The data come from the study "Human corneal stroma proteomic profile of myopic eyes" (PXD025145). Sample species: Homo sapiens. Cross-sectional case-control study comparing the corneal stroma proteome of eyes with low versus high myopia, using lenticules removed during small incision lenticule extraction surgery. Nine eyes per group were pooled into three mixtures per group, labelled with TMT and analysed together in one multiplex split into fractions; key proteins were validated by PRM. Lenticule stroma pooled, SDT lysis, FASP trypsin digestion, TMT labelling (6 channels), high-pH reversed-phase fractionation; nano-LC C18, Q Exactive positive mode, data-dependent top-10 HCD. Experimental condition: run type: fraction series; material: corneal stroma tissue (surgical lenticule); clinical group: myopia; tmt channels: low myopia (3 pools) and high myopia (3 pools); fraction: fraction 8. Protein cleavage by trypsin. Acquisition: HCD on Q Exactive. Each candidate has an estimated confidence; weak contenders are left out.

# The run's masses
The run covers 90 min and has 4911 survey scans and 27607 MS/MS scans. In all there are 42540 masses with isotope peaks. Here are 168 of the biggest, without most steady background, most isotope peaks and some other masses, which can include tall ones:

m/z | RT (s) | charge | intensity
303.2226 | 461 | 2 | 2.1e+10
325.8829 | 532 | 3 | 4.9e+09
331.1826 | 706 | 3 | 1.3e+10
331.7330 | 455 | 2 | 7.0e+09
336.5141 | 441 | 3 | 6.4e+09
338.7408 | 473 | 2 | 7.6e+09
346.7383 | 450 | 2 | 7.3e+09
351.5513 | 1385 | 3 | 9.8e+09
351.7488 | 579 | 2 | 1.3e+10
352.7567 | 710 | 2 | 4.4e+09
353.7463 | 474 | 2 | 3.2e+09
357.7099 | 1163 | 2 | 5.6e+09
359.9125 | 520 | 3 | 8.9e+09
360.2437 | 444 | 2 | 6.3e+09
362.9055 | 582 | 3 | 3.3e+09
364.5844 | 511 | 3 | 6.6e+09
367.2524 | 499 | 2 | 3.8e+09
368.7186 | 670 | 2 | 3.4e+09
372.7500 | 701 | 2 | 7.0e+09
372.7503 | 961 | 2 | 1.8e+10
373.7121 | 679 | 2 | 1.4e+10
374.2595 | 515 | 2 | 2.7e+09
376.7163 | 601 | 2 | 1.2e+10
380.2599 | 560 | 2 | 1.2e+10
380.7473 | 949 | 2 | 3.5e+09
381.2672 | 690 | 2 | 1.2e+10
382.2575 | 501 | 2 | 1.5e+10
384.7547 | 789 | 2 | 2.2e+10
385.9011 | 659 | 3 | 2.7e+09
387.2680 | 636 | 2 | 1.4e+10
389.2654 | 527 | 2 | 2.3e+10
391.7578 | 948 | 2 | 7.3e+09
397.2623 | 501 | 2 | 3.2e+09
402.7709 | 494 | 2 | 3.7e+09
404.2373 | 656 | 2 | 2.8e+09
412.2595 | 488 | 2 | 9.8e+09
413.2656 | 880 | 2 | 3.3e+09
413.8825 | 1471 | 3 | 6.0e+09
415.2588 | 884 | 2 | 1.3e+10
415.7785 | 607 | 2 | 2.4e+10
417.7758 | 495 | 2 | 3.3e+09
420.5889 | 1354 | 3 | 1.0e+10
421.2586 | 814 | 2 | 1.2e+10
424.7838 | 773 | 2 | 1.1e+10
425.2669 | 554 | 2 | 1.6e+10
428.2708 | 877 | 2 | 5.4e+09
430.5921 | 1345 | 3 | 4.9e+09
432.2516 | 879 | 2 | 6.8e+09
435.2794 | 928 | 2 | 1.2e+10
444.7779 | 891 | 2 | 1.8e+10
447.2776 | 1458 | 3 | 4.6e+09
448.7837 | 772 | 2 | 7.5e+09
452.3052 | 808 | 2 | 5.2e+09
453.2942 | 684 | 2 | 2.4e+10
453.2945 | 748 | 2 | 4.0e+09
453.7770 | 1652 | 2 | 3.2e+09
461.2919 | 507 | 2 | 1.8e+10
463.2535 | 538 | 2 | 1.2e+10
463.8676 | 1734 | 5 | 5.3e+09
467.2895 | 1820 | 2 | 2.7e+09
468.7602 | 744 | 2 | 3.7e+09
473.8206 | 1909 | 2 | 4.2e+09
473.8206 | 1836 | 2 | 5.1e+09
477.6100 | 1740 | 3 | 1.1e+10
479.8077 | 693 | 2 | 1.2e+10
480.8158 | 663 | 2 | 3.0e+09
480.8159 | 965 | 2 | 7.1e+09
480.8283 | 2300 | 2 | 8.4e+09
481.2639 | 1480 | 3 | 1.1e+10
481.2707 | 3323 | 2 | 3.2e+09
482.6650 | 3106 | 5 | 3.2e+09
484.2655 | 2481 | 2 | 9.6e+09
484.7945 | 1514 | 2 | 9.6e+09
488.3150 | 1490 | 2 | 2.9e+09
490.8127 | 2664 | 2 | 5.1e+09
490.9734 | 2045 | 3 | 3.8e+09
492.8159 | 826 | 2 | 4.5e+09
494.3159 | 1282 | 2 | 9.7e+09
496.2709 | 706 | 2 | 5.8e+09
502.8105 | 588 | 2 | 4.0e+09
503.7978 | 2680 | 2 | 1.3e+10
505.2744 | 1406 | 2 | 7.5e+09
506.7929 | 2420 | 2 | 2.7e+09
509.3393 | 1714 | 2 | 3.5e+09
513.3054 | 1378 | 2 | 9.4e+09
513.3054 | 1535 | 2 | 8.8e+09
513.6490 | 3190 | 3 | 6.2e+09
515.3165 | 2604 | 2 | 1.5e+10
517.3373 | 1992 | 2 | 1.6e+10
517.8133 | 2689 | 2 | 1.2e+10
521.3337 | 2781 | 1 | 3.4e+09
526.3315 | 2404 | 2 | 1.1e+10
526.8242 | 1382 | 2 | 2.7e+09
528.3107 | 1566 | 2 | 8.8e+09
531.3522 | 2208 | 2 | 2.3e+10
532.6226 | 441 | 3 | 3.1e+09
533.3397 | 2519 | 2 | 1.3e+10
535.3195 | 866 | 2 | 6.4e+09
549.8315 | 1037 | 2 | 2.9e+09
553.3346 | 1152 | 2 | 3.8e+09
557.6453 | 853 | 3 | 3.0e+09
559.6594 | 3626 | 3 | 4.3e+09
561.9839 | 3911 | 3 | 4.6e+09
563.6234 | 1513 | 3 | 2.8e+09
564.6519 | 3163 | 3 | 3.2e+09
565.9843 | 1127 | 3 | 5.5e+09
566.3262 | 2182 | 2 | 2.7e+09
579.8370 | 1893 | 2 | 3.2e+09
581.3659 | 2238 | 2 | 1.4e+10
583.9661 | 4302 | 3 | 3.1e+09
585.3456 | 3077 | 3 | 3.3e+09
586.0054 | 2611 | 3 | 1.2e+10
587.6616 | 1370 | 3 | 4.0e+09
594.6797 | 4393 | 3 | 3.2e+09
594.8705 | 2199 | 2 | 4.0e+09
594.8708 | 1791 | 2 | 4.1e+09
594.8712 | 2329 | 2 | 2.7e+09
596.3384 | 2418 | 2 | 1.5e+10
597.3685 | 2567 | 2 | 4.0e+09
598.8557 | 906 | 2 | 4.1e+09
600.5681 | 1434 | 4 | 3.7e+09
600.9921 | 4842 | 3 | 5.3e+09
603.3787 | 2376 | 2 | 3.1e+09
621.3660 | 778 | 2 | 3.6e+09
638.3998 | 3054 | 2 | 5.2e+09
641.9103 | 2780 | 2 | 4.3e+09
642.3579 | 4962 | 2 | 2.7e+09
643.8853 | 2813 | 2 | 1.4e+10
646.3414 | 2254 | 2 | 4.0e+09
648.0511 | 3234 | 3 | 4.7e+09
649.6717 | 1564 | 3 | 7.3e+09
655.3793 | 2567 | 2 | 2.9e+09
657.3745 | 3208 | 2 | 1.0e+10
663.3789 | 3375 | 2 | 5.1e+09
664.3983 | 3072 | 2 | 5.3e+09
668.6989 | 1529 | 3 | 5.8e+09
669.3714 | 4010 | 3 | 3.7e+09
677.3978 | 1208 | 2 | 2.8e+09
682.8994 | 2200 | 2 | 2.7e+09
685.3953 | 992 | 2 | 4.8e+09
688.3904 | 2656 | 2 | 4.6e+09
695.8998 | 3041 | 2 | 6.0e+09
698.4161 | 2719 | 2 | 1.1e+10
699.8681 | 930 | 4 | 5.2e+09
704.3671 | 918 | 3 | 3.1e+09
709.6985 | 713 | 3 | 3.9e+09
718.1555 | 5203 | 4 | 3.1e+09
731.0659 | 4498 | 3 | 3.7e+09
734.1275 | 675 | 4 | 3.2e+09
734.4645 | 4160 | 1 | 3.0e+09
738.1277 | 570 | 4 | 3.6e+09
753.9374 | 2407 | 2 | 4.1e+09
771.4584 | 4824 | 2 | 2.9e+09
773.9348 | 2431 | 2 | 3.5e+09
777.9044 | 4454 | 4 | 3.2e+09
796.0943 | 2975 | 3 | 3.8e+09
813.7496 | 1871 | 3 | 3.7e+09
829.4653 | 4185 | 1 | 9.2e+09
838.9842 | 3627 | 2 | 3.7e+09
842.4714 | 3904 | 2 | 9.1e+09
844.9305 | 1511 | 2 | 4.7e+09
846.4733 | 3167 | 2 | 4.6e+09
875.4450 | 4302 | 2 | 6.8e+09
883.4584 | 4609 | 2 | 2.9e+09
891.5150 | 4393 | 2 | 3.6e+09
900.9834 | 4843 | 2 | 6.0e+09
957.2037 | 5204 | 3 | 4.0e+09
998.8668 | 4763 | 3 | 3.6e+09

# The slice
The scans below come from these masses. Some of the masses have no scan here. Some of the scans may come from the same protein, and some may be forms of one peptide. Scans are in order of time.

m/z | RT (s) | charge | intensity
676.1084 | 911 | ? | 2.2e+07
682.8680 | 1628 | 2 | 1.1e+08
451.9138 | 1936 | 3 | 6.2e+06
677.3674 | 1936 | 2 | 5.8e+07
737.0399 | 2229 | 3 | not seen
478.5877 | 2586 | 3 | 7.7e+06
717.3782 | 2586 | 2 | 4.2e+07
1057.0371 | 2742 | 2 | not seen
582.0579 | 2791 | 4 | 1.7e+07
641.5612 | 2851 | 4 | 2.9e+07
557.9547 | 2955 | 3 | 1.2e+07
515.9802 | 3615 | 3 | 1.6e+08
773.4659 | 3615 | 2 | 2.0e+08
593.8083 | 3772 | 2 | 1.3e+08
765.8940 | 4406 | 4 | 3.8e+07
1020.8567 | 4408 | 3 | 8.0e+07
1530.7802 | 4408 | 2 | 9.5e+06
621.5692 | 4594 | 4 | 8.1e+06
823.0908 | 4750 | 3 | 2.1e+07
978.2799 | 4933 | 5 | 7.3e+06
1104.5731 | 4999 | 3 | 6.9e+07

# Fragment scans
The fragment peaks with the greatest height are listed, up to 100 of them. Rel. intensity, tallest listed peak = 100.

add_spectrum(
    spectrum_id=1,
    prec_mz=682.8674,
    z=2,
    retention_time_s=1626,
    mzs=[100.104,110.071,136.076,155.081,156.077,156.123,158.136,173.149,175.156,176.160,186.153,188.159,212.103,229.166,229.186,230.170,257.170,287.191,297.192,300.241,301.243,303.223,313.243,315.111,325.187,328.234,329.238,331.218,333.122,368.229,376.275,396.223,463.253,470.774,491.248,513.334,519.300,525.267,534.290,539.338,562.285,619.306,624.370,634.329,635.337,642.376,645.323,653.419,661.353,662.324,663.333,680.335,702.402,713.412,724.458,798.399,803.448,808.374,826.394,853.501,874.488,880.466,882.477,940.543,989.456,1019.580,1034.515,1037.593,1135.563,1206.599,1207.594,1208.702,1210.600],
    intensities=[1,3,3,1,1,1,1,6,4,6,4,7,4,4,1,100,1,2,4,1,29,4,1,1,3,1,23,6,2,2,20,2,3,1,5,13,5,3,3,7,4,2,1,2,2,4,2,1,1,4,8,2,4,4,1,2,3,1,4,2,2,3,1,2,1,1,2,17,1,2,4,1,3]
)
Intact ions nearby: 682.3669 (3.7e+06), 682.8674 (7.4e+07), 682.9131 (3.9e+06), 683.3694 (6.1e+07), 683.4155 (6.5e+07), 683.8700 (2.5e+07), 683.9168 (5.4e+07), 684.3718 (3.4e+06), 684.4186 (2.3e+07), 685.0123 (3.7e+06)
Peak annotations:
Imm-Y 136.076
cleaved tag 230.170
a1 303.223
int(C[+57.0215]AT-H2O) 315.111
b1 331.218
int(C[+57.0215]AT) 333.122
y1 376.275
a2 463.253
b2 491.248
a3 534.290
y2 539.338
b3 562.285
a4 635.337
b4-H2O 645.323
b4 663.333
y3 702.402
a5 798.399
y4 803.448
b5 826.394
y5 874.488
b6 989.456
y6 1034.515
Rank 1: [+229.1629]-TC[+57.0215]ATYYK[+229.1629] - 99%
Protein: Complement factor H (CFH, P08603)

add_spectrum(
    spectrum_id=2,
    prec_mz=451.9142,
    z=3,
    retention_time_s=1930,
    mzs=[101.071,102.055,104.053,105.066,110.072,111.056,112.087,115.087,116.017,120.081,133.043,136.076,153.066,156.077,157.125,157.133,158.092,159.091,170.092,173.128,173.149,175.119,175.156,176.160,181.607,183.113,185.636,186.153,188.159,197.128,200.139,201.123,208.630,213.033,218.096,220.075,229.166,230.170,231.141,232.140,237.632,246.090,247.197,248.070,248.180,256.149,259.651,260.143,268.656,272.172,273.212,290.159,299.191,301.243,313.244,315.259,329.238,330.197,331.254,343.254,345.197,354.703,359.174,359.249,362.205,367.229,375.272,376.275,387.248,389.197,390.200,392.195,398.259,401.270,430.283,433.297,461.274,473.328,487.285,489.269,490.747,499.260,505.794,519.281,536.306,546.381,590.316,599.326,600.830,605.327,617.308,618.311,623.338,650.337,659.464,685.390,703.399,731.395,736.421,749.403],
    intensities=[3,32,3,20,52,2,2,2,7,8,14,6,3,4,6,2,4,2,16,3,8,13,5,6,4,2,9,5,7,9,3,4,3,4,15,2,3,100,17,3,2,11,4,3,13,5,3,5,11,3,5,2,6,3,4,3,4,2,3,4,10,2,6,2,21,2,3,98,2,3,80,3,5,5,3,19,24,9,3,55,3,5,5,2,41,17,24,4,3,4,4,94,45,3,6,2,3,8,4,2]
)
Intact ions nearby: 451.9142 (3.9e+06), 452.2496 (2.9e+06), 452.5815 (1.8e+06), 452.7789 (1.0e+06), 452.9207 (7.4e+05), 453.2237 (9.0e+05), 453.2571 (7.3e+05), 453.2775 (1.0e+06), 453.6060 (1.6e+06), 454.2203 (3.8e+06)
Peak annotations:
Imm-E 102.055
Imm-C(cam) 133.043
int(IS-CO) 173.128
int(IS-H2O) 183.113
int(IS) 201.123
int(SC[+57.0215]-CO) 220.075
cleaved tag 230.170
int(SC[+57.0215]) 248.070
y2-NH3^2 260.143
y2^2 268.656
y1-NH3 359.249
a1 362.205
y1 376.275
b1 390.200
a2 461.274
b2 489.269
y2-NH3 519.281
y2 536.306
a3 590.316
y3-H2O 605.327
b3 618.311
y3 623.338
a4 703.399
b4 731.395
y4 736.421
Rank 1: [+229.1629]-C[+57.0215]VEISC[+57.0215]K[+229.1629] - 95%
Protein: Complement factor H (CFH, P08603)

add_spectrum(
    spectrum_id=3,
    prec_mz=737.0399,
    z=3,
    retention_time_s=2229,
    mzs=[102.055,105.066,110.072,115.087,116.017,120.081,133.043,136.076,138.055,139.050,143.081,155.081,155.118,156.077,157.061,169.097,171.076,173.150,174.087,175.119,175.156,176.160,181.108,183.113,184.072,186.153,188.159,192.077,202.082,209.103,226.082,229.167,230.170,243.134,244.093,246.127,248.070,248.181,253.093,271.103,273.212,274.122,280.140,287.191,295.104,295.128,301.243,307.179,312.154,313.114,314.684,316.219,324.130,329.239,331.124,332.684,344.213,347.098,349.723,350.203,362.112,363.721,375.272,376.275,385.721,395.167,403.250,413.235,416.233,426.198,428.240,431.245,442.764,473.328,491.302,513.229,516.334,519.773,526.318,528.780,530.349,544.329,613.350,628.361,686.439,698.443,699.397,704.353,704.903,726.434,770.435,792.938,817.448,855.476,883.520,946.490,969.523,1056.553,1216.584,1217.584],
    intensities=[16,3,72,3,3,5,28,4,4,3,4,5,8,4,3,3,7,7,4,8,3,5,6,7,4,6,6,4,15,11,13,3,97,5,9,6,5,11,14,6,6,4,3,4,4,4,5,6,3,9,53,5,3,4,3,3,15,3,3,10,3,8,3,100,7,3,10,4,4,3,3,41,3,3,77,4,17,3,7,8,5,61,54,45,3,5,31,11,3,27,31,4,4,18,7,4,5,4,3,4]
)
Peak annotations: none made
Rank 1: unassigned

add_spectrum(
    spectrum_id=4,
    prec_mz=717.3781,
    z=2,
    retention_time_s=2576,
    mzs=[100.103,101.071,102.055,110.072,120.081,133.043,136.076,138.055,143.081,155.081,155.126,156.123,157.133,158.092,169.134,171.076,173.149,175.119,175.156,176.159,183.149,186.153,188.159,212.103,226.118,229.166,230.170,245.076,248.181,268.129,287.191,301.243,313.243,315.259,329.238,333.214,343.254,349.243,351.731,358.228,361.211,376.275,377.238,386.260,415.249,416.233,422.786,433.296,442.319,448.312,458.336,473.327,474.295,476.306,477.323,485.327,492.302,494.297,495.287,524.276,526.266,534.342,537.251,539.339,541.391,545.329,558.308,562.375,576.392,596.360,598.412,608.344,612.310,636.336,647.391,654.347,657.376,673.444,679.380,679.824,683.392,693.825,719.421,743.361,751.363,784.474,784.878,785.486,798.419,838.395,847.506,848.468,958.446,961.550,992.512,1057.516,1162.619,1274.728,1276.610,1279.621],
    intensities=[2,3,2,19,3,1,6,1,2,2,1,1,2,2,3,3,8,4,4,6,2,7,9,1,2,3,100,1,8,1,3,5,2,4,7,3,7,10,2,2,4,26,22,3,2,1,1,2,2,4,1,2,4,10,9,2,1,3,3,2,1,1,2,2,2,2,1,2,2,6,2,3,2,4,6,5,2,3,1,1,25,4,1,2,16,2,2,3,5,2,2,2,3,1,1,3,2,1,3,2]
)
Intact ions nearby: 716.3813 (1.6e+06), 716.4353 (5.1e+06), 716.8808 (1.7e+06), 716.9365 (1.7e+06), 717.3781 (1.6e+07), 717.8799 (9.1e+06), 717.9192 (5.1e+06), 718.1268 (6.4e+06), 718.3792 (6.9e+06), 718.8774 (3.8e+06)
Peak annotations:
Imm-F 120.081
Imm-C(cam) 133.043
Imm-Y 136.076
cleaved tag 230.170
a1 349.243
y1 376.275
b1 377.238
a2 448.312
b2 476.306
y2 539.339
y3 596.360
a3 608.344
b3 636.336
y4 683.392
b4 751.363
y5 798.419
b5 838.395
y6 958.446
y7 1057.516
Rank 1: [+229.1629]-FVC[+57.0215]N[+0.9840]SGYK[+229.1629] - 99%
Protein: Complement factor H (CFH, P08603)

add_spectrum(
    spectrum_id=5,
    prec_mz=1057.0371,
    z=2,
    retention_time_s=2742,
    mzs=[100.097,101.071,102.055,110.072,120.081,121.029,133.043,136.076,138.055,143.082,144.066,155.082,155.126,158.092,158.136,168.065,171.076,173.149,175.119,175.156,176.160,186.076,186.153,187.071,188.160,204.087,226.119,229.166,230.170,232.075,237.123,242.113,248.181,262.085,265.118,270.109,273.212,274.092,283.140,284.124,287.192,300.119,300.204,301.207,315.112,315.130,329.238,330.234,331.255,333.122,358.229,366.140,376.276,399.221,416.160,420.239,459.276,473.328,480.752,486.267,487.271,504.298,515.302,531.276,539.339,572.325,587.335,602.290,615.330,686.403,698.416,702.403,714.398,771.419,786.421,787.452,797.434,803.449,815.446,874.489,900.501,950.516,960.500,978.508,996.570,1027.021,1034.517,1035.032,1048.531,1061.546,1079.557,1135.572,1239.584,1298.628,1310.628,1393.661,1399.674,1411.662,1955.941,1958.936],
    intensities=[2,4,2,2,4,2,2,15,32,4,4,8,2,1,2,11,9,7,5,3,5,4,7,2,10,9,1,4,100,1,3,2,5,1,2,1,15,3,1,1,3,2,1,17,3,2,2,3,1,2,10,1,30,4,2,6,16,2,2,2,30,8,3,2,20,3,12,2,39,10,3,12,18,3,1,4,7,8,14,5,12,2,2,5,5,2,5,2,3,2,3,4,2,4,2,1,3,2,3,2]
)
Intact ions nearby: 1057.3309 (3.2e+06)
Against scan 1, the neutral mass is about 748.34 Da heavier. Recurring here: that scan's y1, y2, y3, y4, y5 and y6. Moved by the same mass: scan 1's b1 to 1079.557 (b8 here), b2 to 1239.584 (b9 here), b3 to 1310.628 (b10 here), b4 to 1411.662 (b11 here).
Peak annotations:
Imm-Q 101.071
Imm-E 102.055
Imm-C(cam) 133.043
Imm-Y 136.076
int(GE) 187.071
cleaved tag 230.170
int(C[+57.0215]A) 232.075
int(TY-CO) 237.123
int(TC[+57.0215]) 262.085
int(TY) 265.118
a1 273.212
b1 301.207
int(TC[+57.0215]A-H2O) 315.112
int(GEQ) 315.130
a2 330.234
int(TC[+57.0215]A) 333.122
b2 358.229
y1 376.276
a3 459.276
b3 487.271
y2 539.339
a4 587.335
b4 615.330
a5 686.403
y3 702.403
b5 714.398
y4-NH3 786.421
a6 787.452
b6-H2O 797.434
y4 803.449
b6 815.446
y5 874.489
a7 950.516
b7-H2O 960.500
b7 978.508
y6 1034.517
precursor-NH3^2 1048.531
b8-H2O 1061.546
b8 1079.557
y7 1135.572
b9 1239.584
y8 1298.628
b10 1310.628
b11-H2O 1393.661
y9 1399.674
b11 1411.662
Rank 1: [+229.1629]-AGEQVTYTC[+57.0215]ATYYK[+229.1629] - 99%
Protein: Complement factor H (CFH, P08603)

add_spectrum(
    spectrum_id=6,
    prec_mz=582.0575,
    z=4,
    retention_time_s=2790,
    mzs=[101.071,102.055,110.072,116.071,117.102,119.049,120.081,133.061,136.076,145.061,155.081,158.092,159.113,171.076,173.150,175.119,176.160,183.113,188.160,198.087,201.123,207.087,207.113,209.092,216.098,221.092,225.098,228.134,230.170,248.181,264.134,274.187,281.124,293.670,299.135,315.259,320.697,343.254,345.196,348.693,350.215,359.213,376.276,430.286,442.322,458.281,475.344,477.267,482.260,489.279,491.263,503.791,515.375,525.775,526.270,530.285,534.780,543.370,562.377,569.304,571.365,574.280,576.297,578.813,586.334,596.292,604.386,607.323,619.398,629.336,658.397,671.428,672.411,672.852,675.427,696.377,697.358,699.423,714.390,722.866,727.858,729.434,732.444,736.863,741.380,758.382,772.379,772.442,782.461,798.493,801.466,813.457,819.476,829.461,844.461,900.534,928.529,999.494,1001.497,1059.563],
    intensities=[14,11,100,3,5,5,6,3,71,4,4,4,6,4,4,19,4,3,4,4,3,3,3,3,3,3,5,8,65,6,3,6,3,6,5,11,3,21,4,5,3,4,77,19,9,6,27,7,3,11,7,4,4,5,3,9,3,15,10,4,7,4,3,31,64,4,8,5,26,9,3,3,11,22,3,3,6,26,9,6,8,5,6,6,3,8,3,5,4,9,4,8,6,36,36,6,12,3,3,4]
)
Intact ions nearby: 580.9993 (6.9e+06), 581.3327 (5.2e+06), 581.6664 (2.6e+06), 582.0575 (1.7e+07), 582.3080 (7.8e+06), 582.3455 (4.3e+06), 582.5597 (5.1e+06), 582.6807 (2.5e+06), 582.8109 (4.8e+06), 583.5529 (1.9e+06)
Peak annotations: none made
Rank 1: unidentified

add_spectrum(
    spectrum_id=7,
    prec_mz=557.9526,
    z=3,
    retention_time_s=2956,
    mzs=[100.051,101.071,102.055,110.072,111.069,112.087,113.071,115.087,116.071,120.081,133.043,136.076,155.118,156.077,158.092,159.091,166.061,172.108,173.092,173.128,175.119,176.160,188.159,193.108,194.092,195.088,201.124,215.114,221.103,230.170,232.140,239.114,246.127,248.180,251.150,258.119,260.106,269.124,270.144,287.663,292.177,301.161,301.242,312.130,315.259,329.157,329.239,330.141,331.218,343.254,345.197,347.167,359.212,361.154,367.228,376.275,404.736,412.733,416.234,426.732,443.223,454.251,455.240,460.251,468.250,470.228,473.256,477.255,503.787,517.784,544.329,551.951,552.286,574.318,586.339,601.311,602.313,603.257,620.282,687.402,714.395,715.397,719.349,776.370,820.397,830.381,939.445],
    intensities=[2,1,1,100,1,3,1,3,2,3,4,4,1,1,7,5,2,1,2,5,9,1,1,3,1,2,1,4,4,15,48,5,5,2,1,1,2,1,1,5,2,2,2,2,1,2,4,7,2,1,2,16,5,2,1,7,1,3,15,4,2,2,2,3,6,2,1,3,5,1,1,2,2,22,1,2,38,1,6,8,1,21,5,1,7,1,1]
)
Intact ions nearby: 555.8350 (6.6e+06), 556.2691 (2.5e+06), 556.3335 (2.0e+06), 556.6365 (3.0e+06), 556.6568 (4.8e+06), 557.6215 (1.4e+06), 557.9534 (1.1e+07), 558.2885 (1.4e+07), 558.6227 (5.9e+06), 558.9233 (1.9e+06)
Peak annotations:
Imm-E 102.055
Imm-H 110.072
Imm-R-NH3 112.087
Imm-C(cam) 133.043
y1-NH3 158.092
Imm-W 159.091
int(TV-CO) 173.128
y1 175.119
int(TV) 201.124
y2-NH3 215.114
int(HT-H2O) 221.103
cleaved tag 230.170
y2 232.140
int(HT) 239.114
int(IH) 251.150
int(VC[+57.0215]) 260.106
y3-H2O 329.157
y3-NH3 330.141
a1 331.218
y3 347.167
b1 359.212
int(TVC[+57.0215]) 361.154
b2 416.234
b5^2 426.732
y4-NH3 443.223
y4 460.251
b6-H2O^2 468.250
y8-H2O^2 470.228
b6^2 477.255
b7-H2O^2 517.784
precursor-H2O^3 551.951
precursor-H2O^3 iso1 552.286
a3 574.318
b3 602.313
y5-NH3 603.257
y5 620.282
a4 687.402
b4 715.397
y6 719.349
y7 820.397
y8-H2O 939.445
Rank 1: [+229.1629]-EGWIHTVC[+57.0215]IN[+0.9840]GR - 99%
Protein: Complement factor H (CFH, P08603)

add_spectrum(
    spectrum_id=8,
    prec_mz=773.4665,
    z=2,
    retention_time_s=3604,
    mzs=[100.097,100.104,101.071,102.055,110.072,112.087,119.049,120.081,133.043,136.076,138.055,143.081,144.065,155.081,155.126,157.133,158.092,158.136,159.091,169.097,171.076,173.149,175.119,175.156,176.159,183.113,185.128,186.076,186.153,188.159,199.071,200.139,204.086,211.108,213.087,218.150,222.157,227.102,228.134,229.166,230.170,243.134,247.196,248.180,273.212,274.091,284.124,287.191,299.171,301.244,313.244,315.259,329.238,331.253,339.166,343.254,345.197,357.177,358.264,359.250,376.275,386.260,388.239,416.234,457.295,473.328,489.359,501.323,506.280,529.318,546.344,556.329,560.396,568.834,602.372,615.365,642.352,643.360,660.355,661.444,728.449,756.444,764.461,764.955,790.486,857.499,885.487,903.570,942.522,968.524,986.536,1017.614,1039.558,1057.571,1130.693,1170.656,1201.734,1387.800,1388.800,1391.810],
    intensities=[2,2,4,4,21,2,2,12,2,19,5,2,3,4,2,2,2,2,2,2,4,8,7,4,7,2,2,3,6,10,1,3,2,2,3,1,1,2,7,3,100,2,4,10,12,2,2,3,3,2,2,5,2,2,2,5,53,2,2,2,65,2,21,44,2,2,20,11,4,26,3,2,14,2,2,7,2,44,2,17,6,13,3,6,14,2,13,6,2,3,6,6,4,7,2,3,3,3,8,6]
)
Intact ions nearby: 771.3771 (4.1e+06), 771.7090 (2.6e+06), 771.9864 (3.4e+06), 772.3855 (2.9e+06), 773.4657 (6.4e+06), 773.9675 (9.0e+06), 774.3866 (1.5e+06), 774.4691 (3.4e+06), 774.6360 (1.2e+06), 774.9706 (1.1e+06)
Peak annotations:
Imm-E 102.055
int(AL-CO) 157.133
int(AL) 185.128
int(LN-CO) 200.139
int(LN) 228.134
cleaved tag 230.170
int(IE) 243.134
int(ALN) 299.171
int(NIE-H2O) 339.166
b1 345.197
int(NIE) 357.177
y1-H2O 358.264
y1-NH3 359.250
y1 376.275
a2 388.239
b2 416.234
y2 489.359
a3 501.323
b3 529.318
y3 560.396
a4 615.365
b4 643.360
y4 661.444
a5 728.449
b5 756.444
precursor-H2O^2 764.461
precursor-NH3^2 764.955
y5 790.486
b6 885.487
y6 903.570
b7-H2O 968.524
b7 986.536
y7 1017.614
b8-H2O 1039.558
b8 1057.571
y8 1130.693
b9 1170.656
y9 1201.734
Rank 1: [+229.1629]-DALNIETAIK[+229.1629] - 99%
Protein: Annexin A2 (ANXA2, P07355) (or a close relative)

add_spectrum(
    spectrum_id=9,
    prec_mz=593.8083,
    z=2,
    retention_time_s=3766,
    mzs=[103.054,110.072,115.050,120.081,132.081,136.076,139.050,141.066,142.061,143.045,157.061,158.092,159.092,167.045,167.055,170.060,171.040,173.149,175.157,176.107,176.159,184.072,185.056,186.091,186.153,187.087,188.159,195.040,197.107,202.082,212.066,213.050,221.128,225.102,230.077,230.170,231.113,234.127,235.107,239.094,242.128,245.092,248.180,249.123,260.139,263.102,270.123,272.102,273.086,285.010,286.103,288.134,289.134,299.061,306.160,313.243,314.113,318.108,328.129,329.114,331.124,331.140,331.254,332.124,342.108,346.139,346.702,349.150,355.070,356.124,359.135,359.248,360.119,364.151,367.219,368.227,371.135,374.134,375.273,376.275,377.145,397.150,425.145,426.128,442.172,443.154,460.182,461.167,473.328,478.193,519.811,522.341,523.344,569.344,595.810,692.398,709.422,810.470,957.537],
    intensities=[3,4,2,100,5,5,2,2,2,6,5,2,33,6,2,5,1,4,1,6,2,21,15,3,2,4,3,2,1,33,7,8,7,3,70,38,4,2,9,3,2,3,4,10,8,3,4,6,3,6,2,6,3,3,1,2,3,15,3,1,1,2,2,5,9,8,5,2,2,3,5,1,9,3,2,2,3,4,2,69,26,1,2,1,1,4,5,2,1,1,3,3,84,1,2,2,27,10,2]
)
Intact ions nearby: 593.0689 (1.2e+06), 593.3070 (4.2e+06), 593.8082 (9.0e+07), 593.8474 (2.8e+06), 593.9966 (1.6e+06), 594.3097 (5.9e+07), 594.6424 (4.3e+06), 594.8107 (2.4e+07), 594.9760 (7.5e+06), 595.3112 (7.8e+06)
Peak annotations:
Imm-F 120.081
Imm-W 159.092
a2 202.082
b2-H2O 212.066
b2-NH3 213.050
int(FT-CO) 221.128
b2 230.077
cleaved tag 230.170
int(FT-H2O) 231.113
int(DF-CO) 235.107
int(FT) 249.123
int(TW-CO) 260.139
int(DF) 263.102
int(TW-H2O) 270.123
int(TW) 288.134
int(DFT-H2O) 346.139
a3 349.150
b3-H2O 359.135
y1-NH3 359.248
b3-NH3 360.119
int(DFT) 364.151
y1 376.275
b3 377.145
b4-H2O 460.182
b4-NH3 461.167
b4 478.193
y2 523.344
y3-NH3 692.398
y3 709.422
y4 810.470
y5 957.537
Rank 1: NDFTWFK[+229.1629] - 98%
Protein: Complement factor H (CFH, P08603)

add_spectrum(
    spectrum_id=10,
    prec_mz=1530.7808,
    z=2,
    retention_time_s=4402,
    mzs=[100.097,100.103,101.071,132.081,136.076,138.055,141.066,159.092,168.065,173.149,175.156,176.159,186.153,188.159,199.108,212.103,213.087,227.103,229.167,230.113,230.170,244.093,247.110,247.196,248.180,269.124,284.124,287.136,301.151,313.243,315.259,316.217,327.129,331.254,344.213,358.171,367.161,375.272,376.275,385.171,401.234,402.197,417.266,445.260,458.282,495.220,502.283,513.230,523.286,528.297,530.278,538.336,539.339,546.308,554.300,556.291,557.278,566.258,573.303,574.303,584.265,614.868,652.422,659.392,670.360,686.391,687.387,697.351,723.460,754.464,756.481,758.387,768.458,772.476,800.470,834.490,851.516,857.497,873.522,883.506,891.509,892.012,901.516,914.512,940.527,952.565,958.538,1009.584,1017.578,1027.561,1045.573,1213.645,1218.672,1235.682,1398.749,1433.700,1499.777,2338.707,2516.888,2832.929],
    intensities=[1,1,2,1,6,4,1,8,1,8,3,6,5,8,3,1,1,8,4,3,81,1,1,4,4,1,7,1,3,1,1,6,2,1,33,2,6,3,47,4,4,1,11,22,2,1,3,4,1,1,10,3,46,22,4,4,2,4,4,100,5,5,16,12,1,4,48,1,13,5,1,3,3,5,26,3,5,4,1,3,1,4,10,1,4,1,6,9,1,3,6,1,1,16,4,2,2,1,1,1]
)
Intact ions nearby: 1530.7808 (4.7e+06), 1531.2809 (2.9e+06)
Peak annotations:
Imm-Q 101.071
Imm-Y 136.076
Imm-W 159.092
int(PE-CO) 199.108
int(QT-H2O) 212.103
int(PE) 227.103
int(QT) 230.113
cleaved tag 230.170
int(DQ) 244.093
int(GTQ-H2O) 269.124
int(PEG) 284.124
int(GTQ) 287.136
int(TQA) 301.151
a1 316.217
b1 344.213
int(GTQA) 358.171
y1 376.275
int(PEGT) 385.171
a2 417.266
b2 445.260
int(PEGTQ) 513.230
y2 539.339
a3 546.308
b3-H2O 556.291
b3-NH3 557.278
b3 574.303
int(PEGTQA) 584.265
y3 652.422
a4 659.392
b4-NH3 670.360
b4 687.387
y4 723.460
a5 772.476
b5 800.470
y5-NH3 834.490
y5 851.516
a6 873.522
b6-H2O 883.506
b6 901.516
b7-H2O 940.527
y6 952.565
b7 958.538
y7 1009.584
a8 1017.578
b8-H2O 1027.561
b8 1045.573
b9-H2O 1213.645
y9 1235.682
y10 1398.749
b11 1433.700
Rank 1: [+229.1629]-NTEILTGSWSDQTYPEGTQAIYK[+229.1629] - 99%
Protein: Complement factor H (CFH, P08603)

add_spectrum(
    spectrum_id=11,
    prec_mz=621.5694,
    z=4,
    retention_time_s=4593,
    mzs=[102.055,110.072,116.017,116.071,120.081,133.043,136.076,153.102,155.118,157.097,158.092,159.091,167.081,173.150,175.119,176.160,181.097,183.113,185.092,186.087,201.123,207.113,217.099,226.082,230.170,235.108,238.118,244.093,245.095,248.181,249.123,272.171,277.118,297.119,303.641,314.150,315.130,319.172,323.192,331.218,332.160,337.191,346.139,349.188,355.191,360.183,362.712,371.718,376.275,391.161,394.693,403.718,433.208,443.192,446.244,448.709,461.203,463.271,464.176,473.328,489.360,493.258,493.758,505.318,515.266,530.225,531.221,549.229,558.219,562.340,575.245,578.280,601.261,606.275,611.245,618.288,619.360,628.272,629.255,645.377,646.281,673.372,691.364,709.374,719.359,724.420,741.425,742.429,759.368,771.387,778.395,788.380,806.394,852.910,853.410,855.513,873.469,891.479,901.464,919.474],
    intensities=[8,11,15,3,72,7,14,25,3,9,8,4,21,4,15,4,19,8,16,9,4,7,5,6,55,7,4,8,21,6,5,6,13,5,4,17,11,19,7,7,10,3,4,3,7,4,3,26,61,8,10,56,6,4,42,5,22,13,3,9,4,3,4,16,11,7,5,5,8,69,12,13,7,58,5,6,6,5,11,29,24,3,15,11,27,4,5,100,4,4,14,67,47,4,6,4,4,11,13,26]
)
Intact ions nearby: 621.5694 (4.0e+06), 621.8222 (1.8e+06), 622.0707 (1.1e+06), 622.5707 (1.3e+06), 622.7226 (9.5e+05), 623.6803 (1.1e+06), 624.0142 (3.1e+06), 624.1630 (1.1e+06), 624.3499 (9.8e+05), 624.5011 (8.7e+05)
Peak annotations:
Imm-E 102.055
Imm-F 120.081
Imm-C(cam) 133.043
int(PS-CO) 157.097
int(NA-CO) 158.092
int(PS-H2O) 167.081
int(LS-H2O) 183.113
int(PS) 185.092
int(NA) 186.087
int(LS) 201.123
int(SF-CO) 207.113
int(PM[+15.9949]-CO) 217.099
int(EN-H2O) 226.082
cleaved tag 230.170
int(SF) 235.108
int(EN) 244.093
int(PM[+15.9949]) 245.095
int(FE-CO) 249.123
int(FE) 277.118
int(ENA-H2O) 297.119
int(PSF-H2O) 314.150
int(ENA) 315.130
y4-CH4SO^2 323.192
b1 331.218
int(PSF) 332.160
y4^2 355.191
y5-CH4SO^2 371.718
y1 376.275
int(FEN) 391.161
y5^2 403.718
b2 446.244
int(PSFE) 461.203
y2 505.318
y3 562.340
int(PSFEN) 575.245
a3 578.280
b3 606.275
y4-CH4SO 645.377
int(PSFENA) 646.281
y4-H2O 691.364
y4 709.374
b4 719.359
y5-CH4SO 742.429
a5 778.395
b5-H2O 788.380
b5 806.394
y6-CH4SO 855.513
a6 891.479
b6-H2O 901.464
b6 919.474
Rank 1: [+229.1629]-TDC[+57.0215]LSLPSFENAIPM[+15.9949]GEK[+229.1629] - 99%
Protein: Complement factor H (CFH, P08603)

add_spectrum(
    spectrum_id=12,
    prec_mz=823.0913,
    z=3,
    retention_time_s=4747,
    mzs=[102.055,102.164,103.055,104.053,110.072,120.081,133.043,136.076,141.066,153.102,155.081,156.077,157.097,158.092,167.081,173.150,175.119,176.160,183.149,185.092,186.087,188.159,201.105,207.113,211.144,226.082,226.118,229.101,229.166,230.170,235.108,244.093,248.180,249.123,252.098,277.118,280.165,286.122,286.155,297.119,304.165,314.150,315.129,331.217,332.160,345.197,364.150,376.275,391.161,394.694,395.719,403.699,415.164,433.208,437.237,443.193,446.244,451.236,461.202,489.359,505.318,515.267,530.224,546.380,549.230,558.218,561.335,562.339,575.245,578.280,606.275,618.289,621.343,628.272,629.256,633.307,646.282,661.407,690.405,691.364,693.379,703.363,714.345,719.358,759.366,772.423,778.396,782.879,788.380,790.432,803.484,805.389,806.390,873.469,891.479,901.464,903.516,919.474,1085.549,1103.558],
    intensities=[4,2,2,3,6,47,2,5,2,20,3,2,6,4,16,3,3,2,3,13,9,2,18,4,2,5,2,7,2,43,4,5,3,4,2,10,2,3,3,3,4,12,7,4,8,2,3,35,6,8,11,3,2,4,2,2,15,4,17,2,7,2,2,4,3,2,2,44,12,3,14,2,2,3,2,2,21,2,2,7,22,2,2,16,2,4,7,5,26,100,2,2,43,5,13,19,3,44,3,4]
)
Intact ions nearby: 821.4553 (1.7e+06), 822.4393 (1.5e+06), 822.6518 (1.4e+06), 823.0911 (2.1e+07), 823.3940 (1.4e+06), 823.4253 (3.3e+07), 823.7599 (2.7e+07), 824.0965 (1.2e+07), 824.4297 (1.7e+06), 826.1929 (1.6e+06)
Against scan 11, the neutral mass is about 16.00 Da lighter. The peaks in common include scan 11's b2, b3, b4, b5, b6, y1, y2 and y3. Moved by the same mass, divided by the ion's charge: that scan's y4 to 693.379, y5^2 to 395.719.
Peak annotations:
Imm-E 102.055
Imm-M 104.053
Imm-F 120.081
Imm-C(cam) 133.043
int(PS-CO) 157.097
int(NA-CO) 158.092
int(PS-H2O) 167.081
int(LP-CO) 183.149
int(PS) 185.092
int(NA) 186.087
int(PM-CO) 201.105
int(SF-CO) 207.113
int(LP) 211.144
int(EN-H2O) 226.082
int(PM) 229.101
cleaved tag 230.170
int(SF) 235.108
int(EN) 244.093
int(FE-CO) 249.123
int(FE) 277.118
int(PMG) 286.122
int(ENA-H2O) 297.119
int(PSF-H2O) 314.150
int(ENA) 315.129
b1 331.217
int(PSF) 332.160
int(SFE) 364.150
y1 376.275
int(FEN) 391.161
y5^2 395.719
int(PMGE) 415.164
b2 446.244
int(PSFE) 461.202
y2 505.318
y3 562.339
int(PSFEN) 575.245
a3 578.280
b3 606.275
int(PSFENA) 646.282
a4 691.364
y4 693.379
b4 719.358
y5-H2O 772.423
a5 778.396
b5-H2O 788.380
y5 790.432
b5 806.390
a6 891.479
b6-H2O 901.464
y6 903.516
b6 919.474
b8-H2O 1085.549
b8 1103.558
Rank 1: [+229.1629]-TDC[+57.0215]LSLPSFENAIPMGEK[+229.1629] - 99%
Protein: Complement factor H (CFH, P08603)

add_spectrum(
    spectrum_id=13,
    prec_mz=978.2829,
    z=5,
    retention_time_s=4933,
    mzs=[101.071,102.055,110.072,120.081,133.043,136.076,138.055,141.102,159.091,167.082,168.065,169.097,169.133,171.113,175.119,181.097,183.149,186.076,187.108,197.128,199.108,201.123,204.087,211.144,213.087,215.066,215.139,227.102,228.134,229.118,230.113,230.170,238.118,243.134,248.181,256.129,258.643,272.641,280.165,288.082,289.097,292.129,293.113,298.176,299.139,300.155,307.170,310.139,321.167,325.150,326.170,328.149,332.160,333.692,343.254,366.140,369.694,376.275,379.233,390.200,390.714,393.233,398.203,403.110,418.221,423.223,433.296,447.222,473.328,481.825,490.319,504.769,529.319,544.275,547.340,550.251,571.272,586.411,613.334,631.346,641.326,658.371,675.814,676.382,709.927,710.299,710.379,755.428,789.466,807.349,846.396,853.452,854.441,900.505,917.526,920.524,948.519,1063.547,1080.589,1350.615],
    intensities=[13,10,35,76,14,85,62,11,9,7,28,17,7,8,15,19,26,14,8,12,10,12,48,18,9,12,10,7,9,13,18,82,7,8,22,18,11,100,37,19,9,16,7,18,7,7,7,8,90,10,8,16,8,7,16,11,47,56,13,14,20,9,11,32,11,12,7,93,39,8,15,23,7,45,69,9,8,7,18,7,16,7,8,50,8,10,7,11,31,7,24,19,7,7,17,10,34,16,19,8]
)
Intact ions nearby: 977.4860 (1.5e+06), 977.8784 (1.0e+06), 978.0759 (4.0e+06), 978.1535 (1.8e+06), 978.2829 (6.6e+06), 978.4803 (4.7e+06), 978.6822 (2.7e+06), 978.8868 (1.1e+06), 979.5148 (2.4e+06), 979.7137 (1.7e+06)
Peak annotations:
Imm-Q 101.071
Imm-E 102.055
Imm-F 120.081
Imm-C(cam) 133.043
Imm-Y 136.076
cleaved tag 230.170
int(PAS-H2O) 238.118
int(PAS) 256.129
int(PLS-H2O) 280.165
int(DN[+0.9840]G) 288.082
int(PLS) 298.176
int(LEG) 300.155
int(PID) 326.170
int(SFP) 332.160
y1 376.275
b1 390.200
int(DN[+0.9840]GD) 403.110
int(PPID) 423.223
b2 447.222
y2 490.319
b3 544.275
y3 547.340
int(PASSVE) 571.272
a4 613.334
int(PLSVYA) 631.346
b4 641.326
y4-H2O 658.371
y4 676.382
y5 789.466
y6-NH3 900.505
y6 917.526
a7 920.524
b7 948.519
b8 1063.547
y7 1080.589
b11 1350.615
Rank 1: [+229.1629]-C[+57.0215]GPPPPIDN[+0.9840]GDITSFPLSVYAPASSVEYQC[+57.0215]QNLYQLEGNK[+229.1629] isolated at M+2 - 90%
Protein: Complement factor H (CFH, P08603) (or a close relative)

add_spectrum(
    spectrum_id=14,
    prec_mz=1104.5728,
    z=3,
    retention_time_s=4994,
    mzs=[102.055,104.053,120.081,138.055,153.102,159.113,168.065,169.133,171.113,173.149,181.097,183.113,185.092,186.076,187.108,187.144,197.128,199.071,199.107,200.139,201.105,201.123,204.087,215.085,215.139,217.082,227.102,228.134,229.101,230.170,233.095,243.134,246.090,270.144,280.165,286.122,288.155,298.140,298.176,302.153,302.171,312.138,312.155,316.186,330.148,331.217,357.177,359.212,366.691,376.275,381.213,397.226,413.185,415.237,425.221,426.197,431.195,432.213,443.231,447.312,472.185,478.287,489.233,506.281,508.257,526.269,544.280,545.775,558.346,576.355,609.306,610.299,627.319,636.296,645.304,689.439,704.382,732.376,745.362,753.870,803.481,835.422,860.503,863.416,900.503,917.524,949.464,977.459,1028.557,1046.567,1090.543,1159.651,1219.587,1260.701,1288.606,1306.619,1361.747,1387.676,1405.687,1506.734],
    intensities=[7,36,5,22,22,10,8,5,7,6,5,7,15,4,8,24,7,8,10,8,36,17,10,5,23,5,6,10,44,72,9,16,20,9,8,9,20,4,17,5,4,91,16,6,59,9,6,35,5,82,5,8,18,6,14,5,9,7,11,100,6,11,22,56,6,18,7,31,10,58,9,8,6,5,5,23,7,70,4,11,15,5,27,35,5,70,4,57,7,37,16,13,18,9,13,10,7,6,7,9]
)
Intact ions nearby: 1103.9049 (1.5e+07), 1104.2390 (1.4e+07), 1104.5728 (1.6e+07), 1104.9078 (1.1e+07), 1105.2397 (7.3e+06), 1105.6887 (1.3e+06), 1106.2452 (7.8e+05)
Peak annotations: none made
Rank 1: no reliable match

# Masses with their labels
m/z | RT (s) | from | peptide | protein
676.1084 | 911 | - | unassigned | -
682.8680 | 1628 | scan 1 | [+229.1629]-TC[+57.0215]ATYYK[+229.1629] | CFH
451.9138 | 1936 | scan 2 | [+229.1629]-C[+57.0215]VEISC[+57.0215]K[+229.1629] | CFH
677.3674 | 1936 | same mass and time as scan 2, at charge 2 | [+229.1629]-C[+57.0215]VEISC[+57.0215]K[+229.1629] | CFH
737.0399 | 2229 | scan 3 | unassigned | -
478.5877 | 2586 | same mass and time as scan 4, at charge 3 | [+229.1629]-FVC[+57.0215]N[+0.9840]SGYK[+229.1629] | CFH
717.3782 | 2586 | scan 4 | [+229.1629]-FVC[+57.0215]N[+0.9840]SGYK[+229.1629] | CFH
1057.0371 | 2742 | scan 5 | [+229.1629]-AGEQVTYTC[+57.0215]ATYYK[+229.1629] | CFH
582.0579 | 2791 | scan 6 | unassigned | -
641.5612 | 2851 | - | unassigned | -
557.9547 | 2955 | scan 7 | [+229.1629]-EGWIHTVC[+57.0215]IN[+0.9840]GR | CFH
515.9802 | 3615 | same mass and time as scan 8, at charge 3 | [+229.1629]-DALNIETAIK[+229.1629] | ANXA2 (or a close relative)
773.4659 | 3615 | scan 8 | [+229.1629]-DALNIETAIK[+229.1629] | ANXA2 (or a close relative)
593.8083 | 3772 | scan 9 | NDFTWFK[+229.1629] | CFH
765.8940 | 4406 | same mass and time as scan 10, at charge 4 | [+229.1629]-NTEILTGSWSDQTYPEGTQAIYK[+229.1629] | CFH
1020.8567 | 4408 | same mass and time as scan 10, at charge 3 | [+229.1629]-NTEILTGSWSDQTYPEGTQAIYK[+229.1629] | CFH
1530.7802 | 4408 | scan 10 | [+229.1629]-NTEILTGSWSDQTYPEGTQAIYK[+229.1629] | CFH
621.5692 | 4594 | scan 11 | [+229.1629]-TDC[+57.0215]LSLPSFENAIPM[+15.9949]GEK[+229.1629] | CFH
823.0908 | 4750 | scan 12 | [+229.1629]-TDC[+57.0215]LSLPSFENAIPMGEK[+229.1629] | CFH
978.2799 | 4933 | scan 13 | [+229.1629]-C[+57.0215]GPPPPIDN[+0.9840]GDITSFPLSVYAPASSVEYQC[+57.0215]QNLYQLEGNK[+229.1629] isolated at M+2 | CFH (or a close relative)
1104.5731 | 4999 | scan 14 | unassigned | -

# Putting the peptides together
- Scans 1, 2, 4, 5, 7, 9, 10, 11, 12 and 13: 9 peptides of Complement factor H (CFH, P08603). These scans cover residues 29-51, 176-183, 205-211, 521-527, 785-796, 987-1004, 1010-1023 and 1109-1148 of its 1231 residues. 1 of the peptides could also come from a close relative.